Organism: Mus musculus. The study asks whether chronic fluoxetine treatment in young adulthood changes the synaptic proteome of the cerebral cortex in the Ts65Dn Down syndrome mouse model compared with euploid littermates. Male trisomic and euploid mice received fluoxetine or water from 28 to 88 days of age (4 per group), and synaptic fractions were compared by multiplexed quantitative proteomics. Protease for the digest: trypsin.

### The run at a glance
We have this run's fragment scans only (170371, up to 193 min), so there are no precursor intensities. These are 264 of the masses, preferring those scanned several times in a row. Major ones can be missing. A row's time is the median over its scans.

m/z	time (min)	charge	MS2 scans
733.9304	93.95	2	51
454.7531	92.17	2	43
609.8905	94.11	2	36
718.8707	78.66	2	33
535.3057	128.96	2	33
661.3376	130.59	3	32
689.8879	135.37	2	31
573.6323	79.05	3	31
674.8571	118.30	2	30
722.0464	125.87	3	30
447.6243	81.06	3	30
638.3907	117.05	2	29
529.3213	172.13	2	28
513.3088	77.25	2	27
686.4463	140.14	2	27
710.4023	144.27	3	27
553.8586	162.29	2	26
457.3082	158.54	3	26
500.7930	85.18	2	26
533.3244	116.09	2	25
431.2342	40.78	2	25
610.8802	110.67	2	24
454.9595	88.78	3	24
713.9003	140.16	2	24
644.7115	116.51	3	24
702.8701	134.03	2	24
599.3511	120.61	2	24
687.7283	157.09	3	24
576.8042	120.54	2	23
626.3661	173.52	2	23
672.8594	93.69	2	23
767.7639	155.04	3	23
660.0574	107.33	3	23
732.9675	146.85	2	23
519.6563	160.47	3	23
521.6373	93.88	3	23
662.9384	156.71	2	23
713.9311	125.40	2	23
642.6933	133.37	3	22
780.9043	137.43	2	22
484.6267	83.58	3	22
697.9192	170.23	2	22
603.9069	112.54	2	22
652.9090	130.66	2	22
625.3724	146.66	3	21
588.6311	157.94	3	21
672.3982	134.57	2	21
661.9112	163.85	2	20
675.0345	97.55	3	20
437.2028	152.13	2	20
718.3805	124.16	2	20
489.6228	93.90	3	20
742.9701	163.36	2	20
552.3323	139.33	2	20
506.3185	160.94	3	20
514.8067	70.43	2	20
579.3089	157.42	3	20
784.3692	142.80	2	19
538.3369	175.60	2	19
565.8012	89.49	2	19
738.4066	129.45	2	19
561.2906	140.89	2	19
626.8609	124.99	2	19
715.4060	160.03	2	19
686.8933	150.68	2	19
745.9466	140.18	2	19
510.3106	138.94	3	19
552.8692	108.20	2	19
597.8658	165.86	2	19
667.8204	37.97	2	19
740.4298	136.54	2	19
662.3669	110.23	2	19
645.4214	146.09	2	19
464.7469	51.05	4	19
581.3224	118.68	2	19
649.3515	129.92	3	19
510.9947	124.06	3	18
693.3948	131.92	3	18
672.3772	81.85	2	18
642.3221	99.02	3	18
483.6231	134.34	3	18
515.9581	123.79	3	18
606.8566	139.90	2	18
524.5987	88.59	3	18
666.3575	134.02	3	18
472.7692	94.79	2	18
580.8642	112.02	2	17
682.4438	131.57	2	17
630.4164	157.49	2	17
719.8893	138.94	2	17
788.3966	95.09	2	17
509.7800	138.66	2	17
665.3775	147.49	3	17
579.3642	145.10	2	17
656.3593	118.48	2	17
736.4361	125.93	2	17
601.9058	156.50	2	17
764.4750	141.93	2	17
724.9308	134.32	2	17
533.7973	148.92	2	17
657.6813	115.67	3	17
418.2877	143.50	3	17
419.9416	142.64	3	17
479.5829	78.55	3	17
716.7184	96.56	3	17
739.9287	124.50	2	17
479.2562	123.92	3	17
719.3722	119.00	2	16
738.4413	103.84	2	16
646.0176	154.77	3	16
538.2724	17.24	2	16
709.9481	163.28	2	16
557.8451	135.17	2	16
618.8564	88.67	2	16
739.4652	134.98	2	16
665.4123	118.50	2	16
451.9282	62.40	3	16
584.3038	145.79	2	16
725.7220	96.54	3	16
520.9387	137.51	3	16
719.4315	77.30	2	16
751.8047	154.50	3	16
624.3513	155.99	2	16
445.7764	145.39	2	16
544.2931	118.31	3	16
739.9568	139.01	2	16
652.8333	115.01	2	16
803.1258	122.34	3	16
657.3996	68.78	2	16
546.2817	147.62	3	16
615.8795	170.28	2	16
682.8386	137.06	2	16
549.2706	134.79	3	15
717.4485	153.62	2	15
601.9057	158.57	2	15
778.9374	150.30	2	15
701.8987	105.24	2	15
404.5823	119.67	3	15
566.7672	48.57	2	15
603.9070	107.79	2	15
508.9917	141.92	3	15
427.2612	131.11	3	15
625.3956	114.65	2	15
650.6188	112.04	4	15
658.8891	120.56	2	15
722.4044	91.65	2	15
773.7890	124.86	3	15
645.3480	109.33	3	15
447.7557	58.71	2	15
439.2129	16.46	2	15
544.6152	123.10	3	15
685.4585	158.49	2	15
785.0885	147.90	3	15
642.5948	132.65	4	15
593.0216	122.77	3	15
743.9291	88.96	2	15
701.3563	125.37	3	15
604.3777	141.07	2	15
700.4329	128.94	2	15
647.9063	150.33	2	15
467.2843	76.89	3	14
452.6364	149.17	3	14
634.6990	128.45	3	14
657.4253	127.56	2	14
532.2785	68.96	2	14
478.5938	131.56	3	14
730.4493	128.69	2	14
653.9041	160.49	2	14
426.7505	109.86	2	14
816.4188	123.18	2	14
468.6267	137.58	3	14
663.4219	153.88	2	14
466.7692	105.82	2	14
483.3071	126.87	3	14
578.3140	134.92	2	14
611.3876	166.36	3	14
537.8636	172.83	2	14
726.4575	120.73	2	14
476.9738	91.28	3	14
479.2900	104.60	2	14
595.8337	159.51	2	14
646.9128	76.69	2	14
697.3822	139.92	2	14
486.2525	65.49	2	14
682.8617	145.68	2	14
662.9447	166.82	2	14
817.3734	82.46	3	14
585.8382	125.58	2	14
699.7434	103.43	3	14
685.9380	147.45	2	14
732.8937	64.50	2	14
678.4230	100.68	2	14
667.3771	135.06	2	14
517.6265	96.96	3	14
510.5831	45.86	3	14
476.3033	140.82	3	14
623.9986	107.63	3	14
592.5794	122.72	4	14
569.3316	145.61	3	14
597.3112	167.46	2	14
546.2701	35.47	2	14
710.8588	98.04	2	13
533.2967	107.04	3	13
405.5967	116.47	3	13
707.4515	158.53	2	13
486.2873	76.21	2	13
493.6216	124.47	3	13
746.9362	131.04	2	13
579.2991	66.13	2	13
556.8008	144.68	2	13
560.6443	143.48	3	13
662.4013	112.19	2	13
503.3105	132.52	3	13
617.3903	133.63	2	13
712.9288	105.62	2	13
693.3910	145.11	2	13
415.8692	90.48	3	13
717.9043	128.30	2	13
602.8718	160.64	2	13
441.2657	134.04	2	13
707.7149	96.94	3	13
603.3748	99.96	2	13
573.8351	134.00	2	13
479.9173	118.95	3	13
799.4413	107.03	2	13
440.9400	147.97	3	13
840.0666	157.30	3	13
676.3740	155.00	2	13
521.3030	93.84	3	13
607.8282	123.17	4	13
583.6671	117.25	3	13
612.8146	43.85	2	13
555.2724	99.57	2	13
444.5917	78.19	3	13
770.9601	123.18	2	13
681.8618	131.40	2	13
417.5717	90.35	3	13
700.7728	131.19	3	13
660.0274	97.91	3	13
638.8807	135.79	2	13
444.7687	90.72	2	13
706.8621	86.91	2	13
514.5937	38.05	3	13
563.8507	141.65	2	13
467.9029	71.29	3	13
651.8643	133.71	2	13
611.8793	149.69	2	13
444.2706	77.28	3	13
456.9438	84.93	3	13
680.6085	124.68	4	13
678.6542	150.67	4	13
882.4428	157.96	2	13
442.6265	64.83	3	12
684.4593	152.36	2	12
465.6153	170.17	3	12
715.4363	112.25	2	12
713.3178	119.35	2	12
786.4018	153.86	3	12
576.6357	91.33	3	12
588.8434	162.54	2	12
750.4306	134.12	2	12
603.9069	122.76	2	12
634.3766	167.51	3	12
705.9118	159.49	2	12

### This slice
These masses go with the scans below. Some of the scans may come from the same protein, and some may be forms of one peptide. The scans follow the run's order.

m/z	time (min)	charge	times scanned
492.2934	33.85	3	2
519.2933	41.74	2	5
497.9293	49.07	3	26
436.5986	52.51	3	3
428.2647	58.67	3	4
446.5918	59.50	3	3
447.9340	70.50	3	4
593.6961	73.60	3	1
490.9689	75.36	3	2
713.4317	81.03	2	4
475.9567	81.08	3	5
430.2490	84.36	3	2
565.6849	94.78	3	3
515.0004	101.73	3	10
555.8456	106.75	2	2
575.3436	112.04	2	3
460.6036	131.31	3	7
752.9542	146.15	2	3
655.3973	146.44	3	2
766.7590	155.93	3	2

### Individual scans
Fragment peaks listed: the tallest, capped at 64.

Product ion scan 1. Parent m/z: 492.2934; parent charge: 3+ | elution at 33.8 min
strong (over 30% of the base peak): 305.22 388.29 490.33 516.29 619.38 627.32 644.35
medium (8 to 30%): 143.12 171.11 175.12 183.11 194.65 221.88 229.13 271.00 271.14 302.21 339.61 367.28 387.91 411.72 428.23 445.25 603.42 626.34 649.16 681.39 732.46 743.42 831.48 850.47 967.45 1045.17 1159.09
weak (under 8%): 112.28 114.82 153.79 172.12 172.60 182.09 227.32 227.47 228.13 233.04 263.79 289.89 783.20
Interpreted peaks: 175.12 (y1 +R) | 445.25 (y4 +AQA) | 516.29 (y5 +A) | 644.35 (y6 +Q) | 743.42 (y7 +V) | 681.39 (y10²⁺ +GK(+304.21)E) | 171.11 (b2 +LG) | 603.42 (b3 +K(+304.21)) | 302.21 (b3²⁺) | 732.46 (b4 +E) | 229.13 (y2-NH3) | 428.23 (y4-NH3) | 627.32 (y6-NH3) | 143.12 (a2) | 228.13 (internal-VQ) | 271.14 (internal-QAA) | 490.33 (internal-GK(+304.21)) | 619.38 (internal-GK(+304.21)E) | 305.22 (whole tag)
First choice: LGK(+304.21)EVQAAQAR, probability 99%
Protein: Apolipoprotein E (Apoe, P08226)

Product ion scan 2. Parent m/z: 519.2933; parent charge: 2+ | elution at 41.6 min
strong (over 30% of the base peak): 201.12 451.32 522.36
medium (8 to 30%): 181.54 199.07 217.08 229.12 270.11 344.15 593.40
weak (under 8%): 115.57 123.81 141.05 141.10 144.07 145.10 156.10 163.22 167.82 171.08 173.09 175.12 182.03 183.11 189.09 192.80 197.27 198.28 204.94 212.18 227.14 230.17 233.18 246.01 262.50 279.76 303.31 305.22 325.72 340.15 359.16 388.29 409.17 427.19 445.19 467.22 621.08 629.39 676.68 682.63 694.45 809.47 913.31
Interpreted peaks: 451.32 (y1 +K(+304.21)) | 522.36 (y2 +A) | 593.40 (y3 +A) | 694.45 (y4 +T) | 809.47 (y5 +D) | 229.12 (b2 +DI) | 344.15 (b3 +D) | 445.19 (b4 +T) | 427.19 (b4-H2O) | 201.12 (a2) | 145.10 (internal-TA-CO) | 173.09 (internal-TA) | 189.09 (internal-DT-CO) | 199.07 (internal-DT-H2O) | 217.08 (internal-DT) | 359.16 (internal-DTAA) | 305.22 (whole tag)
First choice: DIDTAAK(+304.21), probability 98%
Protein: ATP synthase F(0) complex subunit C1, mitochondrial (Atp5mc1, Q9CR84) (or a close relative)

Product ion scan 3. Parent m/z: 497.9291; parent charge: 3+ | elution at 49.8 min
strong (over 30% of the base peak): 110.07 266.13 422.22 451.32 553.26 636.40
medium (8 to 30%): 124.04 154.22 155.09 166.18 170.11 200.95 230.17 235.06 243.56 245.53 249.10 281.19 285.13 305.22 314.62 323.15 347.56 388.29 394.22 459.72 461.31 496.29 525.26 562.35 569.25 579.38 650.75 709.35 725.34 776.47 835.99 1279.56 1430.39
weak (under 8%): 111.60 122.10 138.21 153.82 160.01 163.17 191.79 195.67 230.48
Interpreted peaks: -
First choice: no peptide assigned

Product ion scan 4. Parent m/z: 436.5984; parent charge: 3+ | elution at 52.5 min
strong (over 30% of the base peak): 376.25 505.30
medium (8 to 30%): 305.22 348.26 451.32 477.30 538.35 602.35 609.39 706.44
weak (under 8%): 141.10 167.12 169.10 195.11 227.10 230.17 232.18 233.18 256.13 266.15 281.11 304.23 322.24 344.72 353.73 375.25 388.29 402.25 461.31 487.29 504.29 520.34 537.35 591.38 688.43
Interpreted peaks: 451.32 (y1 +K(+304.21)) | 538.35 (y2 +S) | 609.39 (y3 +A) | 706.44 (y4 +P) | 353.73 (y4²⁺) | 402.25 (y5²⁺ +P) | 376.25 (b1 +(+304.21)-A) | 505.30 (b2 +E) | 602.35 (b3 +P) | 520.34 (y2-H2O) | 591.38 (y3-H2O) | 688.43 (y4-H2O) | 344.72 (y4-H2O²⁺) | 487.29 (b2-H2O) | 348.26 (a1) | 477.30 (a2) | 141.10 (internal-PA-CO) | 167.12 (internal-PP-CO) | 169.10 (internal-PA) | 195.11 (internal-PP) | 227.10 (internal-EP) | 256.13 (internal-PAS) | 266.15 (internal-PPA) | 305.22 (whole tag)
First choice: (+304.21)-AEPPASK(+304.21), probability 99%
Protein: Receptor expression-enhancing protein 2 (Reep2, Q8VCD6)

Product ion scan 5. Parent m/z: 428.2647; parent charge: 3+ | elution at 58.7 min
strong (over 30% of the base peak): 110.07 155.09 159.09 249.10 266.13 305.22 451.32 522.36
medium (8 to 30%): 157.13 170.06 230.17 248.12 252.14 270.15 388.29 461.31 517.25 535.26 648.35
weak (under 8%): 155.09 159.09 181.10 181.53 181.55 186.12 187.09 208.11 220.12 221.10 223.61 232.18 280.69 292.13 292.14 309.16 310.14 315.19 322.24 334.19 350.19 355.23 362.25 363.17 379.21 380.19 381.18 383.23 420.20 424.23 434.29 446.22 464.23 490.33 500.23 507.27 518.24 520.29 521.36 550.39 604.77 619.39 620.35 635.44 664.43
Interpreted peaks: 451.32 (y1 +K(+304.21)) | 522.36 (y2 +A) | 635.44 (y3 +I) | 266.13 (b2 +HQ) | 464.23 (b4 +PT) | 535.26 (b5 +A) | 648.35 (b6 +I) | 434.29 (y1-NH3) | 248.12 (b2-H2O) | 249.10 (b2-NH3) | 446.22 (b4-H2O) | 223.61 (b4-H2O²⁺) | 517.25 (b5-H2O) | 518.24 (b5-NH3) | 507.27 (a5) | 620.35 (a6) | 252.14 (internal-PTA-H2O) | 270.15 (internal-PTA) | 383.23 (internal-PTAI) | 110.07 (Imm-H) | 305.22 (whole tag)
First choice: HQPTAIIAK(+304.21), probability 99%
Protein: Transketolase (Tkt, P40142)

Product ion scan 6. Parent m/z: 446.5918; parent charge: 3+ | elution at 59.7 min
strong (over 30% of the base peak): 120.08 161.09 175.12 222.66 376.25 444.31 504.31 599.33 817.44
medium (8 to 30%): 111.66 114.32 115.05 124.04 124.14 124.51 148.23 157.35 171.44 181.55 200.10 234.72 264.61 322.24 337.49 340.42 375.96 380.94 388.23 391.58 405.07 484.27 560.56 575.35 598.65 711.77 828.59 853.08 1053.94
Interpreted peaks: 175.12 (y1 +R) | 444.31 (y3 +RI) | 222.66 (y3²⁺) | 376.25 (b1 +(+304.21)-A) | 504.31 (b2 +Q) | 575.35 (b3 +A) | 599.33 (y5-NH3) | 817.44 (y7-NH3) | 200.10 (internal-QA) | 120.08 (Imm-F)
First choice: (+304.21)-AQAFGDRIR, probability 95%
Protein: Apolipoprotein E (Apoe, P08226)

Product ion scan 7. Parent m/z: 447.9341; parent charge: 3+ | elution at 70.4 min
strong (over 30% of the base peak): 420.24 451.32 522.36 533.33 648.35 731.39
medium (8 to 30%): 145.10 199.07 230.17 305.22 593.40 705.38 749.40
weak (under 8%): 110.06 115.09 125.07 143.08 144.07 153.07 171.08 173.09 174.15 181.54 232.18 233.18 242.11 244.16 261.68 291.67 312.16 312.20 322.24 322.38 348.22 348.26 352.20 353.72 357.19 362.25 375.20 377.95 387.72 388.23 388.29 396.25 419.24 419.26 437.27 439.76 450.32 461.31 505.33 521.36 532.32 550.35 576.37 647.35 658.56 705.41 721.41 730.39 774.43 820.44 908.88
Relative to scan 2, this peptide measures about 304.21 Da heavier. Recurring here: that scan's y1, y2 and y3. Moved by the same mass: that scan's b2 to 533.33, b3 to 648.35, b4 to 749.40.
Interpreted peaks: 451.32 (y1 +K(+304.21)) | 522.36 (y2 +A) | 261.68 (y2²⁺) | 593.40 (y3 +A) | 420.24 (b1 +(+304.21)-D) | 533.33 (b2 +I) | 648.35 (b3 +D) | 749.40 (b4 +T) | 820.44 (b5 +A) | 576.37 (y3-NH3) | 731.39 (b4-H2O) | 505.33 (a2) | 721.41 (a4) | 115.09 (internal-AA-CO) | 143.08 (internal-AA) | 145.10 (internal-TA-CO) | 173.09 (internal-TA) | 305.22 (whole tag)
First choice: (+304.21)-DIDTAAK(+304.21), probability 99%
Protein: ATP synthase F(0) complex subunit C1, mitochondrial (Atp5mc1, Q9CR84) (or a close relative)

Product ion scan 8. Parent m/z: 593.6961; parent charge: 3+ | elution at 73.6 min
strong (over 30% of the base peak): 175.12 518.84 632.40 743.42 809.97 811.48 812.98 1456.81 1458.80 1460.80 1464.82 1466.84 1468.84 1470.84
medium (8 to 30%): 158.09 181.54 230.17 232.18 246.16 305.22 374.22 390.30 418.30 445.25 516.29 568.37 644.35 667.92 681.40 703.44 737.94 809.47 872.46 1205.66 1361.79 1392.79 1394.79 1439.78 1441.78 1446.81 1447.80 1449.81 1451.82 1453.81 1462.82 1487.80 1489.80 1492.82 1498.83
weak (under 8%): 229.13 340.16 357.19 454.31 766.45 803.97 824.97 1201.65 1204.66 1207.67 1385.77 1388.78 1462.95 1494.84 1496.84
Relative to scan 1, the neutral mass is about 304.21 Da heavier. Shared peaks include that scan's y1, y4, y5, y6, y7 and y10²⁺. Shifted by that mass, divided by the ion's charge: scan 1's b3²⁺ to 454.31.
Interpreted peaks: 175.12 (y1 +R) | 246.16 (y2 +A) | 374.22 (y3 +Q) | 445.25 (y4 +A) | 516.29 (y5 +A) | 644.35 (y6 +Q) | 743.42 (y7 +V) | 872.46 (y8 +E) | 1361.79 (y10 +GK(+304.21)) | 681.40 (y10²⁺) | 418.30 (b1 +(+304.21)-L) | 454.31 (b3²⁺ +GK(+304.21)) | 518.84 (b4²⁺ +E) | 568.37 (b5²⁺ +V) | 632.40 (b6²⁺ +Q) | 667.92 (b7²⁺ +A) | 703.44 (b8²⁺ +A) | 158.09 (y1-NH3) | 229.13 (y2-NH3) | 357.19 (y3-NH3) | 390.30 (a1) | 305.22 (whole tag)
First choice: (+304.21)-LGK(+304.21)EVQAAQAR, probability 99%
Protein: Apolipoprotein E (Apoe, P08226)

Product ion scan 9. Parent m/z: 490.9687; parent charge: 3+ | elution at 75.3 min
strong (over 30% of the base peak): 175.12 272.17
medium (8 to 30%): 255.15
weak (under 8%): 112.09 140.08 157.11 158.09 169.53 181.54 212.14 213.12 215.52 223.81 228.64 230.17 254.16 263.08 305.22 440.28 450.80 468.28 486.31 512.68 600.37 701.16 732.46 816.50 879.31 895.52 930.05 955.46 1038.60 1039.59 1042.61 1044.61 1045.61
Interpreted peaks: 175.12 (y1 +R) | 272.17 (y2 +P) | 468.28 (b1 +(+304.21)-Y) | 450.80 (b2²⁺ +K(+304.21)) | 486.31 (b3²⁺ +A) | 600.37 (b5²⁺ +LD) | 157.11 (y1-H2O) | 158.09 (y1-NH3) | 254.16 (y2-H2O) | 255.15 (y2-NH3) | 440.28 (a1) | 732.46 (internal-K(+304.21)ALD) | 112.09 (Imm-R-NH3) | 305.22 (whole tag)
First choice: (+304.21)-YK(+304.21)ALDPR, probability 95%
Protein: Transketolase (Tkt, P40142)

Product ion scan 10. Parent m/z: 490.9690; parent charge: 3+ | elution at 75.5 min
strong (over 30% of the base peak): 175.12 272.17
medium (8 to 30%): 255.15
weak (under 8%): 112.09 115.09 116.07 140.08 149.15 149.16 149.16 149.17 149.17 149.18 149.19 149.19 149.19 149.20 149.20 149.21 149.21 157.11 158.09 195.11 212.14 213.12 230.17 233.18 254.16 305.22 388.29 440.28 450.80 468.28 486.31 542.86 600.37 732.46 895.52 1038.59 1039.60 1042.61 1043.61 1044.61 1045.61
Same precursor as scan 9 and at about the same time. Recurring here: scan 9's b1, b2²⁺, b3²⁺, b5²⁺, y1 and y2.
Interpreted peaks: 175.12 (y1 +R) | 272.17 (y2 +P) | 468.28 (b1 +(+304.21)-Y) | 450.80 (b2²⁺ +K(+304.21)) | 486.31 (b3²⁺ +A) | 542.86 (b4²⁺ +L) | 600.37 (b5²⁺ +D) | 157.11 (y1-H2O) | 158.09 (y1-NH3) | 254.16 (y2-H2O) | 255.15 (y2-NH3) | 440.28 (a1) | 732.46 (internal-K(+304.21)ALD) | 112.09 (Imm-R-NH3) | 305.22 (whole tag)
First choice: (+304.21)-YK(+304.21)ALDPR, probability 99%
Protein: Transketolase (Tkt, P40142)

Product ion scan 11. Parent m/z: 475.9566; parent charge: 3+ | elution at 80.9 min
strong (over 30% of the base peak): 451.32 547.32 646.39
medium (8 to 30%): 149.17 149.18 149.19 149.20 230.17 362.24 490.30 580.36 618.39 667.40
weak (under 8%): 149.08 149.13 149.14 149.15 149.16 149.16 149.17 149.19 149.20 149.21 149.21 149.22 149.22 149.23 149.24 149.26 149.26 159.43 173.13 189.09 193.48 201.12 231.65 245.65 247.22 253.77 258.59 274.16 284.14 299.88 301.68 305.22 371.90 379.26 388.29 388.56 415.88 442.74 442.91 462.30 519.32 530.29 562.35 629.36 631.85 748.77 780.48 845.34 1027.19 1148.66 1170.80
Interpreted peaks: 451.32 (y1 +K(+304.21)) | 580.36 (y2 +E) | 667.40 (y3 +S) | 780.48 (y4 +L) | 362.24 (b1 +(+304.21)-G) | 490.30 (b2 +Q) | 547.32 (b3 +G) | 646.39 (b4 +V) | 562.35 (y2-H2O) | 530.29 (b3-NH3) | 629.36 (b4-NH3) | 462.30 (a2) | 519.32 (a3) | 618.39 (a4) | 173.13 (internal-LS-CO) | 201.12 (internal-LS) | 305.22 (whole tag)
First choice: (+304.21)-GQGVLSEK(+304.21), probability 99%
Protein: Receptor expression-enhancing protein 2 (Reep2, Q8VCD6)

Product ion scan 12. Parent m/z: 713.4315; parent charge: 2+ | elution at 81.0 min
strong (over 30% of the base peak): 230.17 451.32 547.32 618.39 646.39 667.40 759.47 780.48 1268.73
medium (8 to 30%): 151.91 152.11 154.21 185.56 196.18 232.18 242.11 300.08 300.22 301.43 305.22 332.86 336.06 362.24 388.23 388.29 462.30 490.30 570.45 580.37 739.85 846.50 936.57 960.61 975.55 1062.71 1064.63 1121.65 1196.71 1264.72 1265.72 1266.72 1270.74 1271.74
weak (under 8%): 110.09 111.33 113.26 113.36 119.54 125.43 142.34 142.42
The same neutral mass as scan 11, at another charge and at about the same time. Shared peaks include scan 11's b1, b2, b3, b4, y1, y2, y3 and y4.
Interpreted peaks: 451.32 (y1 +K(+304.21)) | 580.37 (y2 +E) | 667.40 (y3 +S) | 780.48 (y4 +L) | 936.57 (y6 +GV) | 1064.63 (y7 +Q) | 362.24 (b1 +(+304.21)-G) | 490.30 (b2 +Q) | 547.32 (b3 +G) | 646.39 (b4 +V) | 759.47 (b5 +L) | 846.50 (b6 +S) | 975.55 (b7 +E) | 462.30 (a2) | 618.39 (a4) | 305.22 (whole tag)
First choice: (+304.21)-GQGVLSEK(+304.21), probability 99%
Protein: Receptor expression-enhancing protein 2 (Reep2, Q8VCD6)

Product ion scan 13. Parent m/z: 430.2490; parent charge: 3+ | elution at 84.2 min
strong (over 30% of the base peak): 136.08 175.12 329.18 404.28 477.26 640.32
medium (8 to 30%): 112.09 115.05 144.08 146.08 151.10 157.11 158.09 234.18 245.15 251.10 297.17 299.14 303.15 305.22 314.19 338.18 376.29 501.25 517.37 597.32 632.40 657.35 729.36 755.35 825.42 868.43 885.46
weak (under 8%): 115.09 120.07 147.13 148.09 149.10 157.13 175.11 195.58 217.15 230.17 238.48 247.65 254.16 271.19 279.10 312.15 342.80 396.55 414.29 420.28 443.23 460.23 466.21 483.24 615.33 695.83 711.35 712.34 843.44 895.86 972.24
Interpreted peaks: 175.12 (y1 +R) | 247.65 (y3²⁺ +YR) | 657.35 (y4 +Y) | 329.18 (y4²⁺) | 885.46 (y6 +LD) | 443.23 (y6²⁺) | 404.28 (b1 +(+304.21)-V) | 517.37 (b2 +L) | 632.40 (b3 +D) | 157.11 (y1-H2O) | 158.09 (y1-NH3) | 314.19 (y2-NH3) | 477.26 (y3-NH3) | 640.32 (y4-NH3) | 755.35 (y5-NH3) | 868.43 (y6-NH3) | 376.29 (a1) | 251.10 (internal-DY-CO) | 279.10 (internal-DY) | 483.24 (internal-YYR) | 112.09 (Imm-R-NH3) | 136.08 (Imm-Y) | 305.22 (whole tag)
First choice: (+304.21)-VLDYYRR, probability 95%
Protein: Vacuolar protein sorting-associated protein 33A (Vps33a, Q9D2N9)

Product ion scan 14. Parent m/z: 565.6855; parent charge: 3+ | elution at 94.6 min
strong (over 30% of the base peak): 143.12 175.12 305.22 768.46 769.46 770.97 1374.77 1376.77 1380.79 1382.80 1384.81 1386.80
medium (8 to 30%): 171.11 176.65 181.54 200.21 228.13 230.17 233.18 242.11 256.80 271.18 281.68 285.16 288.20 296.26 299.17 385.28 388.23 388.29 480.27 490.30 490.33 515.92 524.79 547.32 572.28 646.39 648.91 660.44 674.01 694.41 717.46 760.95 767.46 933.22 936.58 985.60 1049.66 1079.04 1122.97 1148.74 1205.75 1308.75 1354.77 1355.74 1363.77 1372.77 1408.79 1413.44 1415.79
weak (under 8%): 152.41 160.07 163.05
Against scan 12, this peptide measures about 269.19 Da heavier. Recurring here: scan 12's b2, b3 and b4. Shifted by that mass: scan 12's y3 to 936.58 (y5 here), y4 to 1049.66 (y6 here), y6 to 1205.75 (y8 here).
Interpreted peaks: 175.12 (y1 +R) | 288.20 (y2 +L) | 936.58 (y5 +SEK(+304.21)) | 1049.66 (y6 +L) | 1148.74 (y7 +V) | 1205.75 (y8 +G) | 490.30 (b2 +(+304.21)-GQ) | 547.32 (b3 +G) | 646.39 (b4 +V) | 271.18 (y2-NH3) | 305.22 (whole tag)
First choice: (+304.21)-GQGVLSEK(+304.21)LR, probability 90%
Protein: Receptor expression-enhancing protein 2 (Reep2, Q8VCD6)

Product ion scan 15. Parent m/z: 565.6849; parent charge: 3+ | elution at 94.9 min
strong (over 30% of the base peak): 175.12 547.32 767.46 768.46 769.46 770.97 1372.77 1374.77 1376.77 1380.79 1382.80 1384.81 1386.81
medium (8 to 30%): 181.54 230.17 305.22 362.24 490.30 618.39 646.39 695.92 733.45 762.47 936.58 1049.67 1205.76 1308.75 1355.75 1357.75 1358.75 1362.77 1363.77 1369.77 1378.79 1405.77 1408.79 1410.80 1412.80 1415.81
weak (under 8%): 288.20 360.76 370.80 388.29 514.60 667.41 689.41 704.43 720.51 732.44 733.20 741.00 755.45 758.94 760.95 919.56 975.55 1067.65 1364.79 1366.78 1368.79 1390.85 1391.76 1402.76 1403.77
Same precursor as scan 14 and at about the same time. Recurring here: scan 14's b2, b3, b4, y1, y2, y5, y6 and y8.
Interpreted peaks: 175.12 (y1 +R) | 288.20 (y2 +L) | 720.51 (y3 +K(+304.21)) | 360.76 (y3²⁺) | 936.58 (y5 +SE) | 1049.67 (y6 +L) | 1205.76 (y8 +GV) | 667.41 (y9²⁺ +Q) | 362.24 (b1 +(+304.21)-G) | 490.30 (b2 +Q) | 547.32 (b3 +G) | 646.39 (b4 +V) | 975.55 (b7 +LSE) | 704.43 (b8²⁺ +K(+304.21)) | 919.56 (y5-NH3) | 618.39 (a4) | 762.47 (internal-LSEK(+304.21)) | 305.22 (whole tag)
First choice: (+304.21)-GQGVLSEK(+304.21)LR, probability 99%
Protein: Receptor expression-enhancing protein 2 (Reep2, Q8VCD6)

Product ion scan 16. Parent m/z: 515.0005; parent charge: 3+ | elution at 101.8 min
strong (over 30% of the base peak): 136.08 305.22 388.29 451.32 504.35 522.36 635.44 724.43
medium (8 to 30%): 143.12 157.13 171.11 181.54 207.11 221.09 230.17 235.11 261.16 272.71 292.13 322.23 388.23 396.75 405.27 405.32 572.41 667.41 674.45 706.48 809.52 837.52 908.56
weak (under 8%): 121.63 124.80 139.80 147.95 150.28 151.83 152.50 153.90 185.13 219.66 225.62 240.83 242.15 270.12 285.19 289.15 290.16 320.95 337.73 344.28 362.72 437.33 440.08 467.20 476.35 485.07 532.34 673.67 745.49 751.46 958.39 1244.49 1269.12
Interpreted peaks: 451.32 (y1 +K(+304.21)) | 522.36 (y2 +A) | 635.44 (y3 +L) | 706.48 (y4 +A) | 504.35 (b2 +K(+304.21)A) | 667.41 (b3 +Y) | 724.43 (b4 +G) | 362.72 (b4²⁺) | 837.52 (b5 +L) | 908.56 (b6 +A) | 405.32 (a1) | 476.35 (a2) | 809.52 (a5) | 143.12 (internal-GL-CO) | 157.13 (internal-LA-CO) | 171.11 (internal-GL) | 185.13 (internal-LA) | 207.11 (internal-AY-CO) | 221.09 (internal-YG) | 235.11 (internal-AY) | 242.15 (internal-GLA) | 292.13 (internal-AYG) | 136.08 (Imm-Y) | 305.22 (whole tag)
First choice: K(+304.21)AYGLALAK(+304.21), probability 95%
Protein: Transketolase (Tkt, P40142)

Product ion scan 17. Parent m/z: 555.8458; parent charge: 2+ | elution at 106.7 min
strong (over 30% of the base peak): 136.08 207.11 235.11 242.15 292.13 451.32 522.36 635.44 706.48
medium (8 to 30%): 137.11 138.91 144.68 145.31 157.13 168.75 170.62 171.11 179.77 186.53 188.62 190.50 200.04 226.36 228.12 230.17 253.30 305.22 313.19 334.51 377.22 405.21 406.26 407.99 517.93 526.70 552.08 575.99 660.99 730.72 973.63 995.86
Relative to scan 16, the neutral mass is about 432.30 Da lighter. Recurring here: scan 16's y1, y2, y3 and y4. Moved by the same mass: scan 16's b3 to 235.11 (b2 here), b4 to 292.13 (b3 here), b5 to 405.21 (b4 here).
Interpreted peaks: 451.32 (y1 +K(+304.21)) | 522.36 (y2 +A) | 635.44 (y3 +L) | 706.48 (y4 +A) | 235.11 (b2 +AY) | 292.13 (b3 +G) | 405.21 (b4 +L) | 207.11 (a2) | 377.22 (a4) | 171.11 (internal-GL) | 242.15 (internal-GLA) | 136.08 (Imm-Y) | 305.22 (whole tag)
First choice: AYGLALAK(+304.21), probability 99%
Protein: Transketolase (Tkt, P40142) (or a close relative)

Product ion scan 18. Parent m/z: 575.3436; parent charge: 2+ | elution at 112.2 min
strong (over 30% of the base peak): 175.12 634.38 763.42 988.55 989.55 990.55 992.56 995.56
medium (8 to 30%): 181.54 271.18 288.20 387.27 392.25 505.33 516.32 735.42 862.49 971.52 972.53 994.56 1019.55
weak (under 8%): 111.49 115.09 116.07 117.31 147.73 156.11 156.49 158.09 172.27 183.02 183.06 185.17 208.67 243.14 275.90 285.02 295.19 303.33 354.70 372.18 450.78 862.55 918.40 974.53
Interpreted peaks: 175.12 (y1 +R) | 288.20 (y2 +L) | 387.27 (y3 +V) | 516.32 (y4 +E) | 392.25 (b1 +(+304.21)-S) | 505.33 (b2 +I) | 634.38 (b3 +E) | 763.42 (b4 +E) | 862.49 (b5 +V) | 158.09 (y1-NH3) | 271.18 (y2-NH3) | 735.42 (a4) | 372.18 (internal-IEE)
First choice: (+304.21)-SIEEVLR, probability 95%; else (+304.21)-SLEEVLR, probability 5%
Leucine and isoleucine cannot be told apart here.
Protein: Vacuolar protein sorting-associated protein 33A (Vps33a, Q9D2N9) (or a close relative)

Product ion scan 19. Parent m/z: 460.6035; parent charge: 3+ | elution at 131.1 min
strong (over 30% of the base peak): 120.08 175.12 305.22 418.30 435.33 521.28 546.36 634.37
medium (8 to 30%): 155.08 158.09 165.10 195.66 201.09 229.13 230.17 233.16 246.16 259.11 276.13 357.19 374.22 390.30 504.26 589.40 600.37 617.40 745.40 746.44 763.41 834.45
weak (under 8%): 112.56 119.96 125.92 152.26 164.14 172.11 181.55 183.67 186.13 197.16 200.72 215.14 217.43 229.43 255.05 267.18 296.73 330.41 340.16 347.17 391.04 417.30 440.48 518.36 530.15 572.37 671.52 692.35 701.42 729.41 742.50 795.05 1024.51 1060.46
Interpreted peaks: 175.12 (y1 +R) | 246.16 (y2 +A) | 374.22 (y3 +Q) | 521.28 (y4 +F) | 634.37 (y5 +I) | 763.41 (y6 +E) | 834.45 (y7 +A) | 418.30 (b1 +(+304.21)-L) | 546.36 (b2 +Q) | 617.40 (b3 +A) | 746.44 (b4 +E) | 158.09 (y1-NH3) | 229.13 (y2-NH3) | 357.19 (y3-NH3) | 504.26 (y4-NH3) | 745.40 (y6-H2O) | 600.37 (b3-NH3) | 729.41 (b4-NH3) | 390.30 (a1) | 518.36 (a2) | 589.40 (a3) | 201.09 (internal-AE) | 276.13 (internal-FQ) | 347.17 (internal-FQA) | 120.08 (Imm-F) | 305.22 (whole tag)
First choice: (+304.21)-LQAEIFQAR, probability 99%
Protein: Apolipoprotein E (Apoe, P08226)

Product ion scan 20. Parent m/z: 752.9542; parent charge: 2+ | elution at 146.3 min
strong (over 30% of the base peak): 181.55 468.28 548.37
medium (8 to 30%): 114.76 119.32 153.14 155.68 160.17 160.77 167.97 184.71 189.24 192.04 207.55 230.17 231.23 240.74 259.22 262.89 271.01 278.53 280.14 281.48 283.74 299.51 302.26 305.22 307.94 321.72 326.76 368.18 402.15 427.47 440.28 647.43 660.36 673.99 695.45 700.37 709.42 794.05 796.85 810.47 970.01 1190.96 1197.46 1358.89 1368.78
Interpreted peaks: 548.37 (y2 +PK(+304.21)) | 695.45 (y3 +F) | 468.28 (b1 +(+304.21)-Y) | 709.42 (b4 +AGL) | 810.47 (b5 +T) | 440.28 (a1) | 305.22 (whole tag)
First choice: (+304.21)-YAGLTFPK(+304.21), probability 99%
Protein: Mitogen-activated protein kinase 10 (Mapk10, Q61831)

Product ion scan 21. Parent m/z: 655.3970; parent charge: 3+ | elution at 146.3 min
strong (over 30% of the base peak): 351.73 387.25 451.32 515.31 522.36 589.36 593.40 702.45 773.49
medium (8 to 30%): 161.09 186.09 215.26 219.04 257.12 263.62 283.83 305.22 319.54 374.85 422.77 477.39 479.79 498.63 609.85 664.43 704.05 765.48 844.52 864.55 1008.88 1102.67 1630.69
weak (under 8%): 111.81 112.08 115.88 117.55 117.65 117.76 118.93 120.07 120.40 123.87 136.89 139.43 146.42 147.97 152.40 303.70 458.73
Interpreted peaks: 451.32 (y1 +K(+304.21)) | 522.36 (y2 +A) | 593.40 (y3 +A) | 664.43 (y4 +A) | 765.48 (y5 +T) | 864.55 (y6 +V) | 589.36 (b3 +(+304.21)-GLN) | 702.45 (b4 +L) | 773.49 (b5 +A) | 844.52 (b6 +A) | 186.09 (internal-AN) | 257.12 (internal-AAN) | 305.22 (whole tag)
First choice: (+304.21)-GLNLAANAAVTAAAK(+304.21), probability 99%
Protein: Receptor expression-enhancing protein 2 (Reep2, Q8VCD6)

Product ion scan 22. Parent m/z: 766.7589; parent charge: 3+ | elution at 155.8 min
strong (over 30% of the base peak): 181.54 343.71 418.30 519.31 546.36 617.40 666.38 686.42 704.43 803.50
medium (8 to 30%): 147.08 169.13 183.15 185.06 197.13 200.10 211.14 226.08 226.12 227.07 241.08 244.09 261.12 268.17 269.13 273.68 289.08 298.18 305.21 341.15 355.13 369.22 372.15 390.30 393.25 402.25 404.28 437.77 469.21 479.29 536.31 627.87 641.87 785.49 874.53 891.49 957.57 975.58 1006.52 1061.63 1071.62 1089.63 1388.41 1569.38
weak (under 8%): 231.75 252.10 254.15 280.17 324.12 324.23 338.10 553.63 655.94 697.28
Interpreted peaks: 147.08 (y1 +Q) | 261.12 (y2 +N) | 418.30 (b1 +(+304.21)-I) | 546.36 (b2 +Q) | 617.40 (b3 +A) | 704.43 (b4 +S) | 803.50 (b5 +V) | 874.53 (b6 +A) | 975.58 (b7 +T) | 1089.63 (b8 +N) | 244.09 (y2-NH3) | 372.15 (y3-H2O) | 686.42 (b4-H2O) | 785.49 (b5-H2O) | 957.57 (b7-H2O) | 1071.62 (b8-H2O) | 390.30 (a1) | 1061.63 (a8) | 268.17 (internal-PVA) | 280.17 (internal-TPV-H2O) | 298.18 (internal-TPV) | 324.23 (internal-PII) | 369.22 (internal-TPVA) | 305.21 (whole tag)
First choice: (+304.21)-IQASVATNPIITPVAQENQ, probability 99%
Protein: Apolipoprotein E (Apoe, P08226)

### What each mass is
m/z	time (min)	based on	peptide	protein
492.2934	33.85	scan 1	LGK(+304.21)EVQAAQAR	Apoe
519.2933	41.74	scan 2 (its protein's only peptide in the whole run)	DIDTAAK(+304.21)	Atp5mc1 (or a close relative) (rests on one peptide)
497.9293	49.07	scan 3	not assigned	-
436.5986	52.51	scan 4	(+304.21)-AEPPASK(+304.21)	Reep2
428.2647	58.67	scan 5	HQPTAIIAK(+304.21)	Tkt
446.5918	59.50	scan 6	(+304.21)-AQAFGDRIR	Apoe
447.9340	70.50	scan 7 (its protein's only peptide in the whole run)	(+304.21)-DIDTAAK(+304.21)	Atp5mc1 (or a close relative) (rests on one peptide)
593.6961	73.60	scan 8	(+304.21)-LGK(+304.21)EVQAAQAR	Apoe
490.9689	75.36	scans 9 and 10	(+304.21)-YK(+304.21)ALDPR	Tkt
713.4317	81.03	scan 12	(+304.21)-GQGVLSEK(+304.21)	Reep2
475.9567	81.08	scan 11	(+304.21)-GQGVLSEK(+304.21)	Reep2
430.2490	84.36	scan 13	(+304.21)-VLDYYRR	Vps33a
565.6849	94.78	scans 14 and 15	(+304.21)-GQGVLSEK(+304.21)LR	Reep2
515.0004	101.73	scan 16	K(+304.21)AYGLALAK(+304.21)	Tkt
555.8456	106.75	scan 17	AYGLALAK(+304.21)	Tkt (or a close relative)
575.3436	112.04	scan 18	(+304.21)-SIEEVLR	Vps33a (or a close relative)
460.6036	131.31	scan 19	(+304.21)-LQAEIFQAR	Apoe
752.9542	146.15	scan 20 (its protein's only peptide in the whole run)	(+304.21)-YAGLTFPK(+304.21)	Mapk10 (rests on one peptide)
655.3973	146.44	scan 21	(+304.21)-GLNLAANAAVTAAAK(+304.21)	Reep2
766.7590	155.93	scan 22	(+304.21)-IQASVATNPIITPVAQENQ	Apoe

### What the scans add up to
- Scans 1, 6, 8, 19 and 22: 4 peptides of Apolipoprotein E (Apoe, P08226). These scans cover residues 103-113, 217-225, 262-270 and 293-311 of its 311 residues.
- Scans 4, 11, 12, 14, 15 and 21: 4 peptides of Receptor expression-enhancing protein 2 (Reep2, Q8VCD6). These scans cover residues 125-149 and 231-237 of its 254 residues.
- Scans 5, 9, 10, 16 and 17: 4 peptides of Transketolase (Tkt, P40142). These scans cover residues 58-64, 233-241 and 319-327 of its 623 residues. 1 of the peptides could also come from a close relative.
- Scans 13 and 18: 2 peptides of Vacuolar protein sorting-associated protein 33A (Vps33a, Q9D2N9). These scans cover residues 426-432 and 512-518 of its 598 residues. 1 of the peptides could also come from a close relative.